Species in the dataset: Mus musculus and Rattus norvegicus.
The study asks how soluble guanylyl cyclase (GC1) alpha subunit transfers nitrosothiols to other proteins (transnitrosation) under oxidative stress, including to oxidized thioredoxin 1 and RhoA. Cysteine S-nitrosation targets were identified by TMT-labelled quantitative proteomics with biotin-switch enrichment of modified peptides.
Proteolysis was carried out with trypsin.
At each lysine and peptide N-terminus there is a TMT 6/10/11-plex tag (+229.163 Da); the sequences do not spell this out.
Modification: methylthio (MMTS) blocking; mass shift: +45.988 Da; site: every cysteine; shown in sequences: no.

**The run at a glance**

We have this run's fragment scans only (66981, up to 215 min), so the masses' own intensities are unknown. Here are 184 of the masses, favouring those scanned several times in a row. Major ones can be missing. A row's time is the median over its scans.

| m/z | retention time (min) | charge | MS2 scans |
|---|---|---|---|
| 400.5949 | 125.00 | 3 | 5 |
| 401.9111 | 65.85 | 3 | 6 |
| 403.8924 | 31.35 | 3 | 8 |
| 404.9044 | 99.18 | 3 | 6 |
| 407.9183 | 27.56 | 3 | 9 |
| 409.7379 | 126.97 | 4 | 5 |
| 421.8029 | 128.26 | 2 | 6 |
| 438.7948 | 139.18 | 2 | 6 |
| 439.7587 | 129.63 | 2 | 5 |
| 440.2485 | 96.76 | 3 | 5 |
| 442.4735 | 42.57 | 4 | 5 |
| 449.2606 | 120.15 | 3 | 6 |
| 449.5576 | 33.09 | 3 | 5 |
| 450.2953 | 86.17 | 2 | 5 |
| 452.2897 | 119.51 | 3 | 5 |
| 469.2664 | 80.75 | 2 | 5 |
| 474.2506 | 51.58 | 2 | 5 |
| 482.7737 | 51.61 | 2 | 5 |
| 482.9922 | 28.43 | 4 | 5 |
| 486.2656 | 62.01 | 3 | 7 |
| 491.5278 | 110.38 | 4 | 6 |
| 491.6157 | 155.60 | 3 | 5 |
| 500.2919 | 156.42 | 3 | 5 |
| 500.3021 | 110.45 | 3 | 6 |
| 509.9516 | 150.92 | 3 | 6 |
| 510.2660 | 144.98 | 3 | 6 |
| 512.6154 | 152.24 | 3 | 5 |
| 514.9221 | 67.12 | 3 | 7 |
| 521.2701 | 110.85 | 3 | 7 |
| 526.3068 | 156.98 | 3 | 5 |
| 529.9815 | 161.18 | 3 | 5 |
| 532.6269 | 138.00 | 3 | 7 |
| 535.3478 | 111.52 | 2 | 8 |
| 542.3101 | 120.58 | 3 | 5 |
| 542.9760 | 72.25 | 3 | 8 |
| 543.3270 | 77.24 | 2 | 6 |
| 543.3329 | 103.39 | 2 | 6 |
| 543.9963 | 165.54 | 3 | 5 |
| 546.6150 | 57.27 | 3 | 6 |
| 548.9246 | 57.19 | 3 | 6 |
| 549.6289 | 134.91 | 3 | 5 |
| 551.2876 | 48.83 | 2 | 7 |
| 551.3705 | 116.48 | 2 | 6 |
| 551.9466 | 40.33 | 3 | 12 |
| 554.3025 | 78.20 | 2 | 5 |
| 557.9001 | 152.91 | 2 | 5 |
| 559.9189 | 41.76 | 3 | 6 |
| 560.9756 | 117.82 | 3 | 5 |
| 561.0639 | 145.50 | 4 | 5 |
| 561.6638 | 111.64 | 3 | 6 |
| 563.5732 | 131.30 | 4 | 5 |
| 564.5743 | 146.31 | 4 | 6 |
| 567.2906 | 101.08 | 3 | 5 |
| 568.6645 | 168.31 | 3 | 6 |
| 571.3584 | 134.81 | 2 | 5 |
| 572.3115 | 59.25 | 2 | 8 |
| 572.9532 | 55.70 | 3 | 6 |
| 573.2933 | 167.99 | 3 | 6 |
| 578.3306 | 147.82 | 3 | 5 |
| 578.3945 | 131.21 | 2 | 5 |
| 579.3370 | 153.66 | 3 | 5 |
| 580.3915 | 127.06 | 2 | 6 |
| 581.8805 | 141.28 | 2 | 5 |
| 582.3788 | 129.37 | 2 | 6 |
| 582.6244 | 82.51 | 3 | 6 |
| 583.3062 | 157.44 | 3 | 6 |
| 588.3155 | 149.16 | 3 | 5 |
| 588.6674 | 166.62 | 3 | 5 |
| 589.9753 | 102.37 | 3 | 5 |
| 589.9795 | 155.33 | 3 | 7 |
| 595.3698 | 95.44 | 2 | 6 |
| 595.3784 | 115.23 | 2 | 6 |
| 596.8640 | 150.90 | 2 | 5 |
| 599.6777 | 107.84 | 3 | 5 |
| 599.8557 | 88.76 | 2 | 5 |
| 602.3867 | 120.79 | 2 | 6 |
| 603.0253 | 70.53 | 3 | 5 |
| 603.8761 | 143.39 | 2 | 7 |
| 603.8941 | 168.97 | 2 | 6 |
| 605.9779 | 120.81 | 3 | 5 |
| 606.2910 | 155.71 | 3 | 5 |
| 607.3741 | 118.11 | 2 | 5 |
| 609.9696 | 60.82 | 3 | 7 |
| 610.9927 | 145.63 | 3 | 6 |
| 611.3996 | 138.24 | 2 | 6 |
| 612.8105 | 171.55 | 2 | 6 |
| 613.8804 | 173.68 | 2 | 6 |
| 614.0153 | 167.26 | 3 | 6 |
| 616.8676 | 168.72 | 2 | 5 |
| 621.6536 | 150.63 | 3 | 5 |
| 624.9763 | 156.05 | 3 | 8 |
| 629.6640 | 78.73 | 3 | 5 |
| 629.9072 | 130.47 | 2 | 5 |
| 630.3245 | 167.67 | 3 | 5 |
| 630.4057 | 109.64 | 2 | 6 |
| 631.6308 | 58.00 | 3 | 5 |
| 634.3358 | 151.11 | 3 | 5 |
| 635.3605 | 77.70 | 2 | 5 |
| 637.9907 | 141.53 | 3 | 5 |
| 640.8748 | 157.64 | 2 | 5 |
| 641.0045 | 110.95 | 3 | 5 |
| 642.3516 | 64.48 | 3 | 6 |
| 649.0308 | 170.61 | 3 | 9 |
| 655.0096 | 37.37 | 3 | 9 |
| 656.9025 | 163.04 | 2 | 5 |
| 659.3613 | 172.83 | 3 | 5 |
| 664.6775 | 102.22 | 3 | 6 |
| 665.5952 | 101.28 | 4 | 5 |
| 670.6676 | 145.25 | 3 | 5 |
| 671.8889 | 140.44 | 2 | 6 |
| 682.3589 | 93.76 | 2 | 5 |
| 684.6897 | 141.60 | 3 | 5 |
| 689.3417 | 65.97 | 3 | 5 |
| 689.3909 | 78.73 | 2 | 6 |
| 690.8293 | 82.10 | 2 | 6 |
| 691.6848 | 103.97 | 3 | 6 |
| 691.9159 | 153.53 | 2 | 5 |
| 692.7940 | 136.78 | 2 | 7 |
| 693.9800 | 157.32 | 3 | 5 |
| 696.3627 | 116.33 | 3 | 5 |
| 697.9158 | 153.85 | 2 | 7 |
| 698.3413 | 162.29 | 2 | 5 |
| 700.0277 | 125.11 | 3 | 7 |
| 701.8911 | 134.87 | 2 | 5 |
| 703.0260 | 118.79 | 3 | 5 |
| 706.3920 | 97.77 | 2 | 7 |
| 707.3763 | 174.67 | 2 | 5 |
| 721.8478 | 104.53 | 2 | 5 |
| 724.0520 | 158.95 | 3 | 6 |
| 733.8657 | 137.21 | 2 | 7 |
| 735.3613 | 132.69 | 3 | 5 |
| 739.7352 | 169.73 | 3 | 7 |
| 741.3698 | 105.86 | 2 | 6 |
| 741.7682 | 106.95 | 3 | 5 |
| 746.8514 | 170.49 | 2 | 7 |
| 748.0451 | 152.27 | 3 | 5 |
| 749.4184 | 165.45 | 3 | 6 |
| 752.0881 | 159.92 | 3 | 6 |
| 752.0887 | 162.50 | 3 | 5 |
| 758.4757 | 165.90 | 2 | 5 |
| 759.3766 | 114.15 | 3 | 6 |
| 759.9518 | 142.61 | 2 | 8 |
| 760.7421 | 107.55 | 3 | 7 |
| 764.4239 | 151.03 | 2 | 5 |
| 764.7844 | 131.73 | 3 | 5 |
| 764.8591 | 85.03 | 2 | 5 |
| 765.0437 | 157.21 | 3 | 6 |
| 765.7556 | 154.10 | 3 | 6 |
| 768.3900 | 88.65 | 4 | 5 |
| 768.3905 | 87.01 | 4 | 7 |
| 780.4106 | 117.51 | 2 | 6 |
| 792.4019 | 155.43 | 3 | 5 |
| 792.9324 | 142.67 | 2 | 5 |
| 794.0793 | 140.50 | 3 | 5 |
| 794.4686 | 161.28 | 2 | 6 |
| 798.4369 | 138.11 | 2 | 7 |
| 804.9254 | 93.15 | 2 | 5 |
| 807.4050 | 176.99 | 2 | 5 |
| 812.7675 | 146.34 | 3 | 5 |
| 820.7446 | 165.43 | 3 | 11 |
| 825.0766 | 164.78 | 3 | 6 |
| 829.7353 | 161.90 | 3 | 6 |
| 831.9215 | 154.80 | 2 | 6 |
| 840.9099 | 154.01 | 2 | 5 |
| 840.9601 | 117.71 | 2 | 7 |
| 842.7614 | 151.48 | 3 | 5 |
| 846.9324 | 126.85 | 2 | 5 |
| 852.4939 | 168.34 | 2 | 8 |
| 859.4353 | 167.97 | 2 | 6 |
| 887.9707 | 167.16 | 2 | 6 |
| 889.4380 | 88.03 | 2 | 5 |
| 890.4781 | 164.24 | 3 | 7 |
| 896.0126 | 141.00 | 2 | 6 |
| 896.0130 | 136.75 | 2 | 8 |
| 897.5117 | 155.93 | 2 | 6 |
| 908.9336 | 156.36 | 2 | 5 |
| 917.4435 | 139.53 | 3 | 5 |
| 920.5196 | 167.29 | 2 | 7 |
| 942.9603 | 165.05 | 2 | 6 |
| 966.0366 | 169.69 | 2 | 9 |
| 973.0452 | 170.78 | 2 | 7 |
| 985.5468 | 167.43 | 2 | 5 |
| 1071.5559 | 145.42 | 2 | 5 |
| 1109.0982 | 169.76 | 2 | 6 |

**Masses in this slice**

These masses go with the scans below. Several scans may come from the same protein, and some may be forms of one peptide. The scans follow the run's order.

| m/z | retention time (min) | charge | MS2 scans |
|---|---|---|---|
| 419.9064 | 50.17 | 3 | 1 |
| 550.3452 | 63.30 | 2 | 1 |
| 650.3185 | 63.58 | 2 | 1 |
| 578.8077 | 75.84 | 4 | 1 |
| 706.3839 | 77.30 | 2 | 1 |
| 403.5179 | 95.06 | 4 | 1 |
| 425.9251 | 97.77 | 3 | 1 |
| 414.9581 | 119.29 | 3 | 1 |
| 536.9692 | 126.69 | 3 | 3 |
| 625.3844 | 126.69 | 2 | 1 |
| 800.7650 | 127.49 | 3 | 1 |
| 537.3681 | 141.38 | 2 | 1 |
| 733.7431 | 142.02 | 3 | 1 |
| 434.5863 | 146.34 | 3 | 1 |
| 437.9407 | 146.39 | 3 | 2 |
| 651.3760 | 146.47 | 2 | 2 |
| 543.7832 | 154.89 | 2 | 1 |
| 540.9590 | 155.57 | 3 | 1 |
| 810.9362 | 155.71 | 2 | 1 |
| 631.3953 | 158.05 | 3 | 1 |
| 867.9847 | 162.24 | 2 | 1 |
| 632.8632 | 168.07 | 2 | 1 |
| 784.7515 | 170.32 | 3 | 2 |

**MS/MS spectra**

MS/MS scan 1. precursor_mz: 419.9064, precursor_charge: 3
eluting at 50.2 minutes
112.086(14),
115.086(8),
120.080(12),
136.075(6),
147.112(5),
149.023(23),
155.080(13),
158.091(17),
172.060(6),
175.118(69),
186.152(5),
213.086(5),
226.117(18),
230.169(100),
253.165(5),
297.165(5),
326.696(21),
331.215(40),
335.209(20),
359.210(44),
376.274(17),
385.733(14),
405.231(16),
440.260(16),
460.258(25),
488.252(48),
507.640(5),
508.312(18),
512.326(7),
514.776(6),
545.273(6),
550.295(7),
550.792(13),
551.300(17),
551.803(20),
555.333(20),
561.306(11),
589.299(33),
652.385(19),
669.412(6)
Peak identities: immonium R-NH3 at 112.086; internal-PG at 155.080; y1-NH3+ at 158.091; y1+ at 175.118; internal-PGA at 226.117; intact tag at 230.169; y6-NH3++ at 326.696; y2+ at 331.215; y6++ at 335.209; b1+ at 359.210; y7++ at 385.733; a2+ at 460.258; b2+ at 488.252; y5-NH3+ at 555.333; a3+ at 561.306; b3+ at 589.299; y6-NH3+ at 652.385; y6+ at 669.412
Candidate: EETPGALRR
Assignment confidence: 99%
Alternative assignments: none

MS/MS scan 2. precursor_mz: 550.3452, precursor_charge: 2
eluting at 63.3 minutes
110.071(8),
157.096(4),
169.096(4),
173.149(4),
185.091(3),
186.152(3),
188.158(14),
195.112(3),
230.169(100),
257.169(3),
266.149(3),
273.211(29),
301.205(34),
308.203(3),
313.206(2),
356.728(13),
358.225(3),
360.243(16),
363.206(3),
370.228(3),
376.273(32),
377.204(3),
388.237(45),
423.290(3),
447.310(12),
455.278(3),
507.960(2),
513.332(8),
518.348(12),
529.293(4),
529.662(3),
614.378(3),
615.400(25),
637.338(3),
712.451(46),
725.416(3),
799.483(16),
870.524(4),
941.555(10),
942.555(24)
Peak identities: internal-SP-CO at 157.096; internal-PA at 169.096; internal-SP at 185.091; internal-PP at 195.112; intact tag at 230.169; internal-PPA at 266.149; a1+ at 273.211; b1+ at 301.205; y4++ at 308.203; y5++ at 356.728; a2+ at 360.243; b2-H2O+ at 370.228; y1+ at 376.273; b2+ at 388.237; y2+ at 447.310; y3+ at 518.348; y4+ at 615.400; y5+ at 712.451; y6+ at 799.483
Candidate: ASPPAAK
Assignment confidence: 99%
Alternative assignments: none

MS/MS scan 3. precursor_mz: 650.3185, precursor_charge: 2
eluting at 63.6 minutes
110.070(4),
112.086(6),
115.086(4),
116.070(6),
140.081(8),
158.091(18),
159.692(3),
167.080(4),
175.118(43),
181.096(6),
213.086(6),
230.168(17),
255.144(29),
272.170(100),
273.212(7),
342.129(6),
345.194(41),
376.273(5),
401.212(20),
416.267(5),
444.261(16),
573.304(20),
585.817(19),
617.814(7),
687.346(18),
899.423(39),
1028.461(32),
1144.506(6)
Peak identities: immonium R-NH3 at 112.086; y1-NH3+ at 158.091; y1+ at 175.118; internal-PD at 213.086; intact tag at 230.168; y2-NH3+ at 255.144; y2+ at 272.170; internal-PDE at 342.129; b1+ at 345.194; y3+ at 401.212; a2+ at 416.267; b2+ at 444.261; b3+ at 573.304; b4+ at 687.346; b6+ at 899.423; b7+ at 1028.461
Candidate: DVENPDEPR
Assignment confidence: 99%
Alternative assignments: none

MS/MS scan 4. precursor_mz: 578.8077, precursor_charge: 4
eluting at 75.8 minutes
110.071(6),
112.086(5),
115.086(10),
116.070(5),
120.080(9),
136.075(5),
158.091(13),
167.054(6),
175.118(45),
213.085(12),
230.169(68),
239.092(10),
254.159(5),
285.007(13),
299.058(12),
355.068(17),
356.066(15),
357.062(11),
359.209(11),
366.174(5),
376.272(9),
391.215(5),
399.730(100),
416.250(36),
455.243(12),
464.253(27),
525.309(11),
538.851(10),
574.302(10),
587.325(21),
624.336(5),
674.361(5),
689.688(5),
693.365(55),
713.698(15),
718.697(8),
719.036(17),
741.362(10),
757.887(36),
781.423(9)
Peak identities: immonium R-NH3 at 112.086; y1-NH3+ at 158.091; y1+ at 175.118; internal-PD at 213.085; intact tag at 230.169; internal-PR at 254.159; b1+ at 359.209; y7-NH3++ at 391.215; y7++ at 399.730; b3++ at 416.250; y8-H2O++ at 455.243; y8++ at 464.253; parent-H2O++++ at 574.302; b6++ at 587.325; b14+++ at 689.688; b8++ at 693.365; y13++ at 741.362; b9++ at 757.887; y7-NH3+ at 781.423
Candidate: EKDVENPDEPREGIAR
Assignment confidence: 90%
Alternative assignments: none

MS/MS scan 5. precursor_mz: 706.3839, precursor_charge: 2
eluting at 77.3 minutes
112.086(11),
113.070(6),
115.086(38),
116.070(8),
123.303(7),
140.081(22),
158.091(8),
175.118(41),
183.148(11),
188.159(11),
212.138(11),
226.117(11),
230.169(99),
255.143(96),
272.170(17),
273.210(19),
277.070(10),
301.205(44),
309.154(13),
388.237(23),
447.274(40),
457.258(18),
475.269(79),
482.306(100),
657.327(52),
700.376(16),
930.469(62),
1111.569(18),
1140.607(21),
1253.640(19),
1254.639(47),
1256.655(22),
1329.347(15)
Peak identities: immonium R-NH3 at 112.086; y1-NH3+ at 158.091; y1+ at 175.118; internal-PQ at 226.117; intact tag at 230.169; y2-NH3+ at 255.143; y2+ at 272.170; a1+ at 273.210; b1+ at 301.205; b2+ at 388.237; a3+ at 447.274; b3-H2O+ at 457.258; b3+ at 475.269; y4+ at 482.306; b5+ at 700.376; b7+ at 930.469; y10+ at 1111.569; b9+ at 1140.607
Candidate: ASSPQTEPLPR
Assignment confidence: 90%
Alternative assignments: none

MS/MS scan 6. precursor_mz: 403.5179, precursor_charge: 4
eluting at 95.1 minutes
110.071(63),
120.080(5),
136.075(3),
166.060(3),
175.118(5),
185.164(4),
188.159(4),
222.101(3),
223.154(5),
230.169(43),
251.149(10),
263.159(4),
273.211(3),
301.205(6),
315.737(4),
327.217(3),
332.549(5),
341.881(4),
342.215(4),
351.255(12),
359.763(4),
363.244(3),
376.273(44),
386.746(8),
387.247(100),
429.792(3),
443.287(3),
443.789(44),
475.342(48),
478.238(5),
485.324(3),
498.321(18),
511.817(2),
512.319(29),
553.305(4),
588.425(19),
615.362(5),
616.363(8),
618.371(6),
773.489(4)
Peak identities: immonium H at 110.071; internal-LH-CO at 223.154; intact tag at 230.169; internal-LH at 251.149; a1+ at 273.211; b1+ at 301.205; b5+++ at 341.881; b5+++ isotope at 342.215; y4++ at 363.244; y1+ at 376.273; b3++ at 387.247; b4++ at 443.789; y2+ at 475.342; b5++ at 512.319; y3+ at 588.425; b3+ at 773.489
Candidate: AKDLHLVK
Assignment confidence: 99%
Alternative assignments: none

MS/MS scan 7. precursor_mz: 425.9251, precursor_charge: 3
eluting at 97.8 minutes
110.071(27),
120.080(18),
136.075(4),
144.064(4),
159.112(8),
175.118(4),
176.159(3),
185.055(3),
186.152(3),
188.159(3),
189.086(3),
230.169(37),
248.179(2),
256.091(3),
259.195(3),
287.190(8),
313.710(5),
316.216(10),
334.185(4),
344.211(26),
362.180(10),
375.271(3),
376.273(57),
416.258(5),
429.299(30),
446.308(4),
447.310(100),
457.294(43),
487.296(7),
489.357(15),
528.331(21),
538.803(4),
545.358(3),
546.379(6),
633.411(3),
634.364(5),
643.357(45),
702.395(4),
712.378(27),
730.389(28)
Peak identities: intact tag at 230.169; a1+ at 259.195; b1+ at 287.190; a2+ at 316.216; b2+ at 344.211; y1+ at 376.273; a3+ at 429.299; y2+ at 447.310; b3+ at 457.294; b4+ at 528.331; y3+ at 546.379; y4+ at 633.411; b5+ at 643.357; a6+ at 702.395; b6-H2O+ at 712.378; b6+ at 730.389
Candidate: GGIADSVAK
Assignment confidence: 99%
Alternative assignments: none

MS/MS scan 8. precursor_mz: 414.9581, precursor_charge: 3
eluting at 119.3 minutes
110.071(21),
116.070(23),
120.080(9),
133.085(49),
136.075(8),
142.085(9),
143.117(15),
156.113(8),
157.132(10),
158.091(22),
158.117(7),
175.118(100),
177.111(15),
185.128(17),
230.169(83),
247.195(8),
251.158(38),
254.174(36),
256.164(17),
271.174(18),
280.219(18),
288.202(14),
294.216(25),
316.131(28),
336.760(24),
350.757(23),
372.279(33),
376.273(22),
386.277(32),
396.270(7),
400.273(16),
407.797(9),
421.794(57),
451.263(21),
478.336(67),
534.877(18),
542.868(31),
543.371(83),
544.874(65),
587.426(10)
Peak identities: internal-LA-CO at 157.132; y1-NH3+ at 158.091; y1+ at 175.118; internal-LA at 185.128; intact tag at 230.169; internal-LAA at 256.164; y2-NH3+ at 271.174; y2+ at 288.202; b1++ at 294.216; b2++ at 350.757; b3++ at 386.277; b4++ at 421.794; b5++ at 478.336; b6++ at 534.877; b1+ at 587.426
Candidate: KLAALLR
Assignment confidence: 95%
Alternative assignments: none

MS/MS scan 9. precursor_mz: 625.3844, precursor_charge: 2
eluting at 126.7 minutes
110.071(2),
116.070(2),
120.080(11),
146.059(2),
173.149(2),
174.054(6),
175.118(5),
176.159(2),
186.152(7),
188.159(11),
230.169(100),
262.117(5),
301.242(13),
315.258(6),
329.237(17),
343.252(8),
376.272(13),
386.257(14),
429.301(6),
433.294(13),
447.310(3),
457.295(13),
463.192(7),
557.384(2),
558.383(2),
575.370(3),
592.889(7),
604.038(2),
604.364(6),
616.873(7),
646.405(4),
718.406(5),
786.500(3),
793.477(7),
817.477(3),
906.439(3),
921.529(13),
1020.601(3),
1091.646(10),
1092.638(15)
Peak identities: immonium F at 120.080; intact tag at 230.169; a1+ at 301.242; b1+ at 329.237; y1+ at 376.272; b2+ at 386.257; a3+ at 429.301; y2+ at 433.294; b3+ at 457.295; b4+ at 604.364; parent-NH3++ at 616.873; y4+ at 646.405; b5+ at 718.406; y5+ at 793.477; b6+ at 817.477; y7+ at 921.529
Candidate: VGAFNVGK
Assignment confidence: 99%
Alternative assignments: none

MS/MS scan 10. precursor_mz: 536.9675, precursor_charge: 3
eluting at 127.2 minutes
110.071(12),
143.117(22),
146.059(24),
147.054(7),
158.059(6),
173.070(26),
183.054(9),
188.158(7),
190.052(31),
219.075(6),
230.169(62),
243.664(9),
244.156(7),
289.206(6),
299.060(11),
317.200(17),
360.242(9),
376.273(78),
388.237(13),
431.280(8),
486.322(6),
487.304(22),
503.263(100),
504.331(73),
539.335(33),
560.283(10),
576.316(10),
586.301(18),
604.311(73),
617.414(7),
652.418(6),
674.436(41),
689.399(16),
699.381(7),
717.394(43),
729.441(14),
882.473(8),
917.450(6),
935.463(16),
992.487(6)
Peak identities: none made
Candidate: none found

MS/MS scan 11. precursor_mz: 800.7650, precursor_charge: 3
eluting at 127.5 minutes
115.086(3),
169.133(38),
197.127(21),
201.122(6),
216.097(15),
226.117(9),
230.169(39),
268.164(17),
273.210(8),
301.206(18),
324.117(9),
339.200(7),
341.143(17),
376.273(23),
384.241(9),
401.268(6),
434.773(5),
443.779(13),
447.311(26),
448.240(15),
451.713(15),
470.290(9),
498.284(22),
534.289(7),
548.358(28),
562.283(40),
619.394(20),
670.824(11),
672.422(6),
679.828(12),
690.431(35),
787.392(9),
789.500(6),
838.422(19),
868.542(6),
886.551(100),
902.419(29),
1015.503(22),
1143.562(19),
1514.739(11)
Peak identities: internal-VP-CO at 169.133; internal-VP at 197.127; internal-NT at 216.097; internal-PQ at 226.117; intact tag at 230.169; internal-PVA at 268.164; a1+ at 273.210; b1+ at 301.206; internal-PVAA at 339.200; internal-PQD at 341.143; y1+ at 376.273; b2-CH4SO+ at 384.241; y7-H2O++ at 434.773; y7++ at 443.779; y2+ at 447.311; b2+ at 448.240; b3-CH4SO+ at 498.284; a3+ at 534.289; y3+ at 548.358; b3+ at 562.283; y4+ at 619.394; y5-H2O+ at 672.422; y5+ at 690.431; b5+ at 787.392; y6+ at 789.500; b6-CH4SO+ at 838.422; y7-H2O+ at 868.542; y7+ at 886.551; b6+ at 902.419; b7+ at 1015.503; b8+ at 1143.562; b12+ at 1514.739
Candidate: AM[+15.9949]NPQDLQNTGVPVAATAK
Assignment confidence: 99%
Alternative assignments: none

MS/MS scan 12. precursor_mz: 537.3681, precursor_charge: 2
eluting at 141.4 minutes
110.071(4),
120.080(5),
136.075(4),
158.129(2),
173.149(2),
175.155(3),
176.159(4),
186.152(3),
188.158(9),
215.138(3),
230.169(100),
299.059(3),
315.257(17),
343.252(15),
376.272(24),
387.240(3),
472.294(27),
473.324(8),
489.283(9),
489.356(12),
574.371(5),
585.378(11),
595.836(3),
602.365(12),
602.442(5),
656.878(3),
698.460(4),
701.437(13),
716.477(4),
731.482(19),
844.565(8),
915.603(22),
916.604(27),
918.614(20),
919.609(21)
Peak identities: none made
Candidate: unassigned

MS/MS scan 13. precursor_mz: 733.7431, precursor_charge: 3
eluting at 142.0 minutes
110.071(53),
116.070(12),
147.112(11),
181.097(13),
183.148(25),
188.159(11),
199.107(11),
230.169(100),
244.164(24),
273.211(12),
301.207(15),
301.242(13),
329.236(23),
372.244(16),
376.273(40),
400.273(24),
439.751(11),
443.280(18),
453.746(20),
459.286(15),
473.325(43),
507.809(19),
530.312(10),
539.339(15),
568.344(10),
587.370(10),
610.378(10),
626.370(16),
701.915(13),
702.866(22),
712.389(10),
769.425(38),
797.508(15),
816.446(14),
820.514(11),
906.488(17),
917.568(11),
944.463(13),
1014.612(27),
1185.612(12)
Peak identities: intact tag at 230.169; a1+ at 273.211; b1+ at 301.207; b2+ at 372.244; y1+ at 376.273; b3+ at 443.280; y6++ at 459.286; y7++ at 507.809; b4+ at 530.312; y2+ at 539.339; y3+ at 610.378; y5+ at 820.514; y6+ at 917.568; b8+ at 944.463; y7+ at 1014.612; b10+ at 1185.612
Candidate: AAASGNENIQPPPLAYK
Assignment confidence: 99%
Alternative assignments: none

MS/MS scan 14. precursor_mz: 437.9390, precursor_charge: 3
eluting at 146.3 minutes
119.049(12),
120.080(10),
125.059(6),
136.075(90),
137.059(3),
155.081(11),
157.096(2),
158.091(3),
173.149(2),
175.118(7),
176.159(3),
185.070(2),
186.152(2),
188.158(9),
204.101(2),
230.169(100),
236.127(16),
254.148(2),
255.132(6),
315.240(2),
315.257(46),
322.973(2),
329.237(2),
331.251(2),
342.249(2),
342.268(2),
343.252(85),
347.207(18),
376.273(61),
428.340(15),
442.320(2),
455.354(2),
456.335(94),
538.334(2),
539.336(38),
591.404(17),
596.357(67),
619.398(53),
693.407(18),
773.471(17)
Peak identities: immonium Y at 136.075; internal-PG at 155.081; intact tag at 230.169; a1+ at 315.257; b1+ at 343.252; y4++ at 347.207; y1+ at 376.273; a2+ at 428.340; b2+ at 456.335; y2+ at 539.336; a3+ at 591.404; y3+ at 596.357; b3+ at 619.398; y4+ at 693.407; b5+ at 773.471
Candidate: LLYPGYK
Assignment confidence: 99%
Alternative assignments: none

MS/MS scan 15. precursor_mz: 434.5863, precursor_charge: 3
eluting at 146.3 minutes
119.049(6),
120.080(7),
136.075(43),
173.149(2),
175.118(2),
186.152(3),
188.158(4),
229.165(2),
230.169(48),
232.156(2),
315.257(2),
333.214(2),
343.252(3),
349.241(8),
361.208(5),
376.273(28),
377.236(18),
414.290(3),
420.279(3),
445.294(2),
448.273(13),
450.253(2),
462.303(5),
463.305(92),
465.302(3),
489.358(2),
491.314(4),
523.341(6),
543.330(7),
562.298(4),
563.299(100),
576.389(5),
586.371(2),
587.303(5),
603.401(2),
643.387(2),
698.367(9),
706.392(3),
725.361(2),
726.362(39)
Peak identities: immonium F at 120.080; immonium Y at 136.075; intact tag at 230.169; y2++ at 232.156; a1+ at 349.241; y1+ at 376.273; b1+ at 377.236; a2+ at 420.279; y2-H2O+ at 445.294; b2+ at 448.273; y2+ at 463.305; b3+ at 563.299; y3+ at 576.389; a4+ at 698.367; b4+ at 726.362
Candidate: FADYISK
Assignment confidence: 99%
Alternative assignments: none

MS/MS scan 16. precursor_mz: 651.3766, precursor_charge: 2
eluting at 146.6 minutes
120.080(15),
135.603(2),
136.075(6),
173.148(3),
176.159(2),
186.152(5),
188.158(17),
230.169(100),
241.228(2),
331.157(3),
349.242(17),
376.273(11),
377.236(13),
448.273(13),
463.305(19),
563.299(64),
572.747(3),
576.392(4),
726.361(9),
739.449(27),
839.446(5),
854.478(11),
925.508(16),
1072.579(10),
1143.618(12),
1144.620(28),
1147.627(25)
The same neutral mass as scan 15, at another charge and at about the same time. The peaks in common include that scan's b1+, b2+, b3+, b4+, y1+, y2+ and y3+.
Peak identities: immonium F at 120.080; immonium Y at 136.075; intact tag at 230.169; a1+ at 349.242; y1+ at 376.273; b1+ at 377.236; b2+ at 448.273; y2+ at 463.305; b3+ at 563.299; y3+ at 576.392; b4+ at 726.361; y4+ at 739.449; b5+ at 839.446; y5+ at 854.478; y6+ at 925.508
Candidate: FADYISK
Assignment confidence: 99%
Alternative assignments: none

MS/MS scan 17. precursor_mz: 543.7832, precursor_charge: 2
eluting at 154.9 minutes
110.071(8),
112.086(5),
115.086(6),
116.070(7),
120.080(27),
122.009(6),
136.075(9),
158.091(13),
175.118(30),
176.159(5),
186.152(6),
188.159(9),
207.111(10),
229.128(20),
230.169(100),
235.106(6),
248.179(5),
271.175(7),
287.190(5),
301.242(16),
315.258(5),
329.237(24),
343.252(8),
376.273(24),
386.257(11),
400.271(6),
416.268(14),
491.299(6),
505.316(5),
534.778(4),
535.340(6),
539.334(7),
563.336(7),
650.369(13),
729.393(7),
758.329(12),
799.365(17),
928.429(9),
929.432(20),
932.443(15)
Peak identities: immonium R-NH3 at 112.086; immonium F at 120.080; y1-NH3+ at 158.091; y1+ at 175.118; intact tag at 230.169; y2-NH3+ at 271.175; a1+ at 301.242; b1+ at 329.237; b2+ at 416.268; parent-H2O++ at 534.778; a3+ at 535.340; b3+ at 563.336; b4+ at 650.369; y6+ at 758.329; b5+ at 799.365
Candidate: VSFSCLR
Assignment confidence: 99%
Alternative assignments: none

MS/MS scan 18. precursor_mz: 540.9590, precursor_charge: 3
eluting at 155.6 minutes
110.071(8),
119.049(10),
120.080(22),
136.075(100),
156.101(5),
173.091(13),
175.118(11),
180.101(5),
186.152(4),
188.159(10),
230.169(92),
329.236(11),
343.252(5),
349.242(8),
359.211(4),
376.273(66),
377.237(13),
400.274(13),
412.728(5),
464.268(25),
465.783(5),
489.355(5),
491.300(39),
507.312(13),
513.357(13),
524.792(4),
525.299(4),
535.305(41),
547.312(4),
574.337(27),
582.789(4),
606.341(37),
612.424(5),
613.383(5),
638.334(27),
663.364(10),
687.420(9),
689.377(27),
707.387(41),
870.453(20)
Peak identities: immonium F at 120.080; immonium Y at 136.075; internal-AT at 173.091; intact tag at 230.169; a1+ at 349.242; y1+ at 376.273; b1+ at 377.237; b2+ at 464.268; y2+ at 491.300; a3+ at 507.312; b3+ at 535.305; y3-CH4SO+ at 574.337; b4+ at 606.341; y3+ at 638.334; y4-CH4SO+ at 687.420; b5-H2O+ at 689.377; b5+ at 707.387; b6+ at 870.453
Candidate: FSAATYLM[+15.9949]DK
Assignment confidence: 99%
Alternative assignments: none

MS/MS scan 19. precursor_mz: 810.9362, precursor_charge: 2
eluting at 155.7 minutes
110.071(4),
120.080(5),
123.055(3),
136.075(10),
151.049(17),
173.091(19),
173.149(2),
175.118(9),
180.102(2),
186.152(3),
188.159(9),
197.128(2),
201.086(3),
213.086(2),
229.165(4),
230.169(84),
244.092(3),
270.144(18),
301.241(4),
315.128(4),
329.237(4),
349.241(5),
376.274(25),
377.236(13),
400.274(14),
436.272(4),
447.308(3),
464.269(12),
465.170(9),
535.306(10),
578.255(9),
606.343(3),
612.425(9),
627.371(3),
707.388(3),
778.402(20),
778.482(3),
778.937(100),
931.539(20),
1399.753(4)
The same neutral mass as scan 18, at another charge and at about the same time. The peaks in common include that scan's b1+, b2+, b3+, b4+, b5+ and y1+.
Peak identities: immonium F at 120.080; immonium Y at 136.075; intact tag at 230.169; a1+ at 349.241; y1+ at 376.274; b1+ at 377.236; a2+ at 436.272; b2+ at 464.269; b3+ at 535.306; b4+ at 606.343; b5+ at 707.388; parent-CH4SO++ at 778.937
Candidate: FSAATYLM[+15.9949]DK
Assignment confidence: 99%
Alternative assignments: none

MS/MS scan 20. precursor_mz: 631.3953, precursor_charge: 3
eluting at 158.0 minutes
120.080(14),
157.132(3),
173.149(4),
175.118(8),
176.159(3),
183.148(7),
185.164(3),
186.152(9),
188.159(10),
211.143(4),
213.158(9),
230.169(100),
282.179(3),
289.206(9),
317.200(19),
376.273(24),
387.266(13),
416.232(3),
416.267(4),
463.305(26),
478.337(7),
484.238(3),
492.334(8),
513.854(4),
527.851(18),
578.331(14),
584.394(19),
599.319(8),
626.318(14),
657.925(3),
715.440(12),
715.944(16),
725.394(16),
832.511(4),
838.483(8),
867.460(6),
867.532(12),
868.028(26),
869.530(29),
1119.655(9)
Peak identities: immonium F at 120.080; internal-PL-CO at 183.148; internal-PL at 211.143; intact tag at 230.169; internal-PLA at 282.179; a1+ at 289.206; b1+ at 317.200; y1+ at 376.273; b3++ at 387.266; b2+ at 416.267; y2+ at 463.305; b5++ at 492.334; b6++ at 527.851; y3+ at 578.331; b7++ at 584.394; b8++ at 657.925; b9++ at 715.440; b9++ isotope at 715.944; y4+ at 725.394; y5+ at 838.483; y8+ at 1119.655
Candidate: SVKPLALFDSK
Assignment confidence: 99%
Alternative assignments: none

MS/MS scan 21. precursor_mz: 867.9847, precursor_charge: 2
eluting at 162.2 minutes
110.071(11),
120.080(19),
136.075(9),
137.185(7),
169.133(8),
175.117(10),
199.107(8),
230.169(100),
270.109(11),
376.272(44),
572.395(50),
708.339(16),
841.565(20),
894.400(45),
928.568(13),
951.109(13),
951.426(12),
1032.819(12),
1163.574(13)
Peak identities: immonium F at 120.080; intact tag at 230.169; y1+ at 376.272; y3+ at 572.395; b4+ at 708.339; y6+ at 841.565; b6+ at 894.400; b7+ at 951.426; b9+ at 1163.574
Candidate: FSEDADGVLPVK
Assignment confidence: 90%
Alternative assignments: none

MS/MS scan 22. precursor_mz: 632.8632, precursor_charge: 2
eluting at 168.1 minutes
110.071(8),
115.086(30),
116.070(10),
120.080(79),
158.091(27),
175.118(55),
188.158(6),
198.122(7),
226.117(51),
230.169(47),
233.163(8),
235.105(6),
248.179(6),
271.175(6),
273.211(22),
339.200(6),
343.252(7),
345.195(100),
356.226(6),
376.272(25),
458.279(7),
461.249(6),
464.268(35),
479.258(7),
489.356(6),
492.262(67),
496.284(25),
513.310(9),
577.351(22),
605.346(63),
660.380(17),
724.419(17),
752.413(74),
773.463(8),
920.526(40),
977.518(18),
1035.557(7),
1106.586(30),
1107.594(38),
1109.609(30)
Peak identities: immonium F at 120.080; y1-NH3+ at 158.091; y1+ at 175.118; internal-PQ-CO at 198.122; internal-PQ at 226.117; intact tag at 230.169; y2-NH3+ at 271.175; internal-PQL at 339.200; b1+ at 345.195; a2+ at 464.268; b2+ at 492.262; y4-NH3+ at 496.284; y4+ at 513.310; a3+ at 577.351; b3+ at 605.346; y5+ at 660.380; a4+ at 724.419; b4+ at 752.413; y6+ at 773.463; y7+ at 920.526; b6+ at 977.518
Candidate: DFLFPQLR
Assignment confidence: 99%
Alternative assignments: none

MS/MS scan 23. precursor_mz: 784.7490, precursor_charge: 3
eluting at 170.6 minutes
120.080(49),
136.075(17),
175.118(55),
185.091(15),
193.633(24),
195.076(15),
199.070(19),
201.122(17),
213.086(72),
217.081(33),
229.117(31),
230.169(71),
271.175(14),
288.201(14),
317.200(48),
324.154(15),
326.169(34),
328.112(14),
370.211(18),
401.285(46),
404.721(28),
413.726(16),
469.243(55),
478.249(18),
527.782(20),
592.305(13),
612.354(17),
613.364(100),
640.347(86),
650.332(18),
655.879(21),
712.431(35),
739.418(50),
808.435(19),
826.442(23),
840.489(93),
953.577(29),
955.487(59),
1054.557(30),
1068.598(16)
Peak identities: y1+ at 175.118; internal-PD-CO at 185.091; internal-SE-H2O at 199.070; internal-EV-CO at 201.122; internal-PD at 213.086; internal-SE at 217.081; internal-EV at 229.117; intact tag at 230.169; y2-NH3+ at 271.175; y2+ at 288.201; b1+ at 317.200; internal-PPE at 324.154; internal-PEV at 326.169; y3+ at 401.285; a4+ at 612.354; y5+ at 613.364; b4+ at 640.347; y6+ at 712.431; b5+ at 739.418; b6-H2O+ at 808.435; b6+ at 826.442; y8+ at 840.489; y9+ at 953.577; b7+ at 955.487; b8+ at 1054.557; y10+ at 1068.598
Candidate: SPPEVSEVETDLGAVPDLLR
Assignment confidence: 99%
Alternative assignments: none

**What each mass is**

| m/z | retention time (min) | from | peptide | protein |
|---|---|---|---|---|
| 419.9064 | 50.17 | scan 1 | EETPGALRR | Rab3gap2 |
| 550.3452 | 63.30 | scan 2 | ASPPAAK | Rab3gap2 |
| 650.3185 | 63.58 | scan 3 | DVENPDEPR | Rab3gap2 |
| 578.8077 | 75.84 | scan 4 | EKDVENPDEPREGIAR | Rab3gap2 |
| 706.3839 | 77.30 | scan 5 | ASSPQTEPLPR | Rab3gap2 |
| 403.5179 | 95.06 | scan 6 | AKDLHLVK | Rab3gap2 |
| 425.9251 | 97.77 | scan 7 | GGIADSVAK | Rab3gap2 |
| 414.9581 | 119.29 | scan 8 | KLAALLR | Rab3gap2 (or a close relative) |
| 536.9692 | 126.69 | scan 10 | no label | - |
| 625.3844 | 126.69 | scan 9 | VGAFNVGK | Rab3gap2 |
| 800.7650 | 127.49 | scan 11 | AM[+15.9949]NPQDLQNTGVPVAATAK | Rab3gap2 |
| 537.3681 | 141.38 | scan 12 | no label | - |
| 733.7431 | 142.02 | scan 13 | AAASGNENIQPPPLAYK | Rab3gap2 |
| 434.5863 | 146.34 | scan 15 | FADYISK | Arl6ip5 |
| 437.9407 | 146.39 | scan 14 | LLYPGYK | Rab3gap2 |
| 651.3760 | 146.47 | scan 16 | FADYISK | Arl6ip5 |
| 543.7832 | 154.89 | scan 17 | VSFSCLR | Rab3gap2 |
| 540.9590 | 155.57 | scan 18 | FSAATYLM[+15.9949]DK | Rab3gap2 |
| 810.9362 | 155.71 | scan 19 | FSAATYLM[+15.9949]DK | Rab3gap2 |
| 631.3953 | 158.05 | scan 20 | SVKPLALFDSK | Rab3gap2 |
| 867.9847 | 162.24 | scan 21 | FSEDADGVLPVK | Rab3gap2 |
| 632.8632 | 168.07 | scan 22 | DFLFPQLR | Rab3gap2 |
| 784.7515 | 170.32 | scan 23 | SPPEVSEVETDLGAVPDLLR | Rab3gap2 |

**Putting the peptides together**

- Scans 1, 2, 3, 4, 5, 6, 7, 8, 9, 11, 13, 14, 17, 18, 19, 20, 21, 22 and 23: 18 peptides of Rab3 GTPase-activating protein non-catalytic subunit (Rab3gap2, Q5U1Z0, Rattus norvegicus). These scans cover residues 19-35, 236-252, 484-491, 495-501, 549-563, 602-608, 698-709, 905-922, 934-942, 960-995, 1064-1073, 1173-1183 and 1336-1354 of its 1386 residues. 1 of the peptides could also come from a close relative.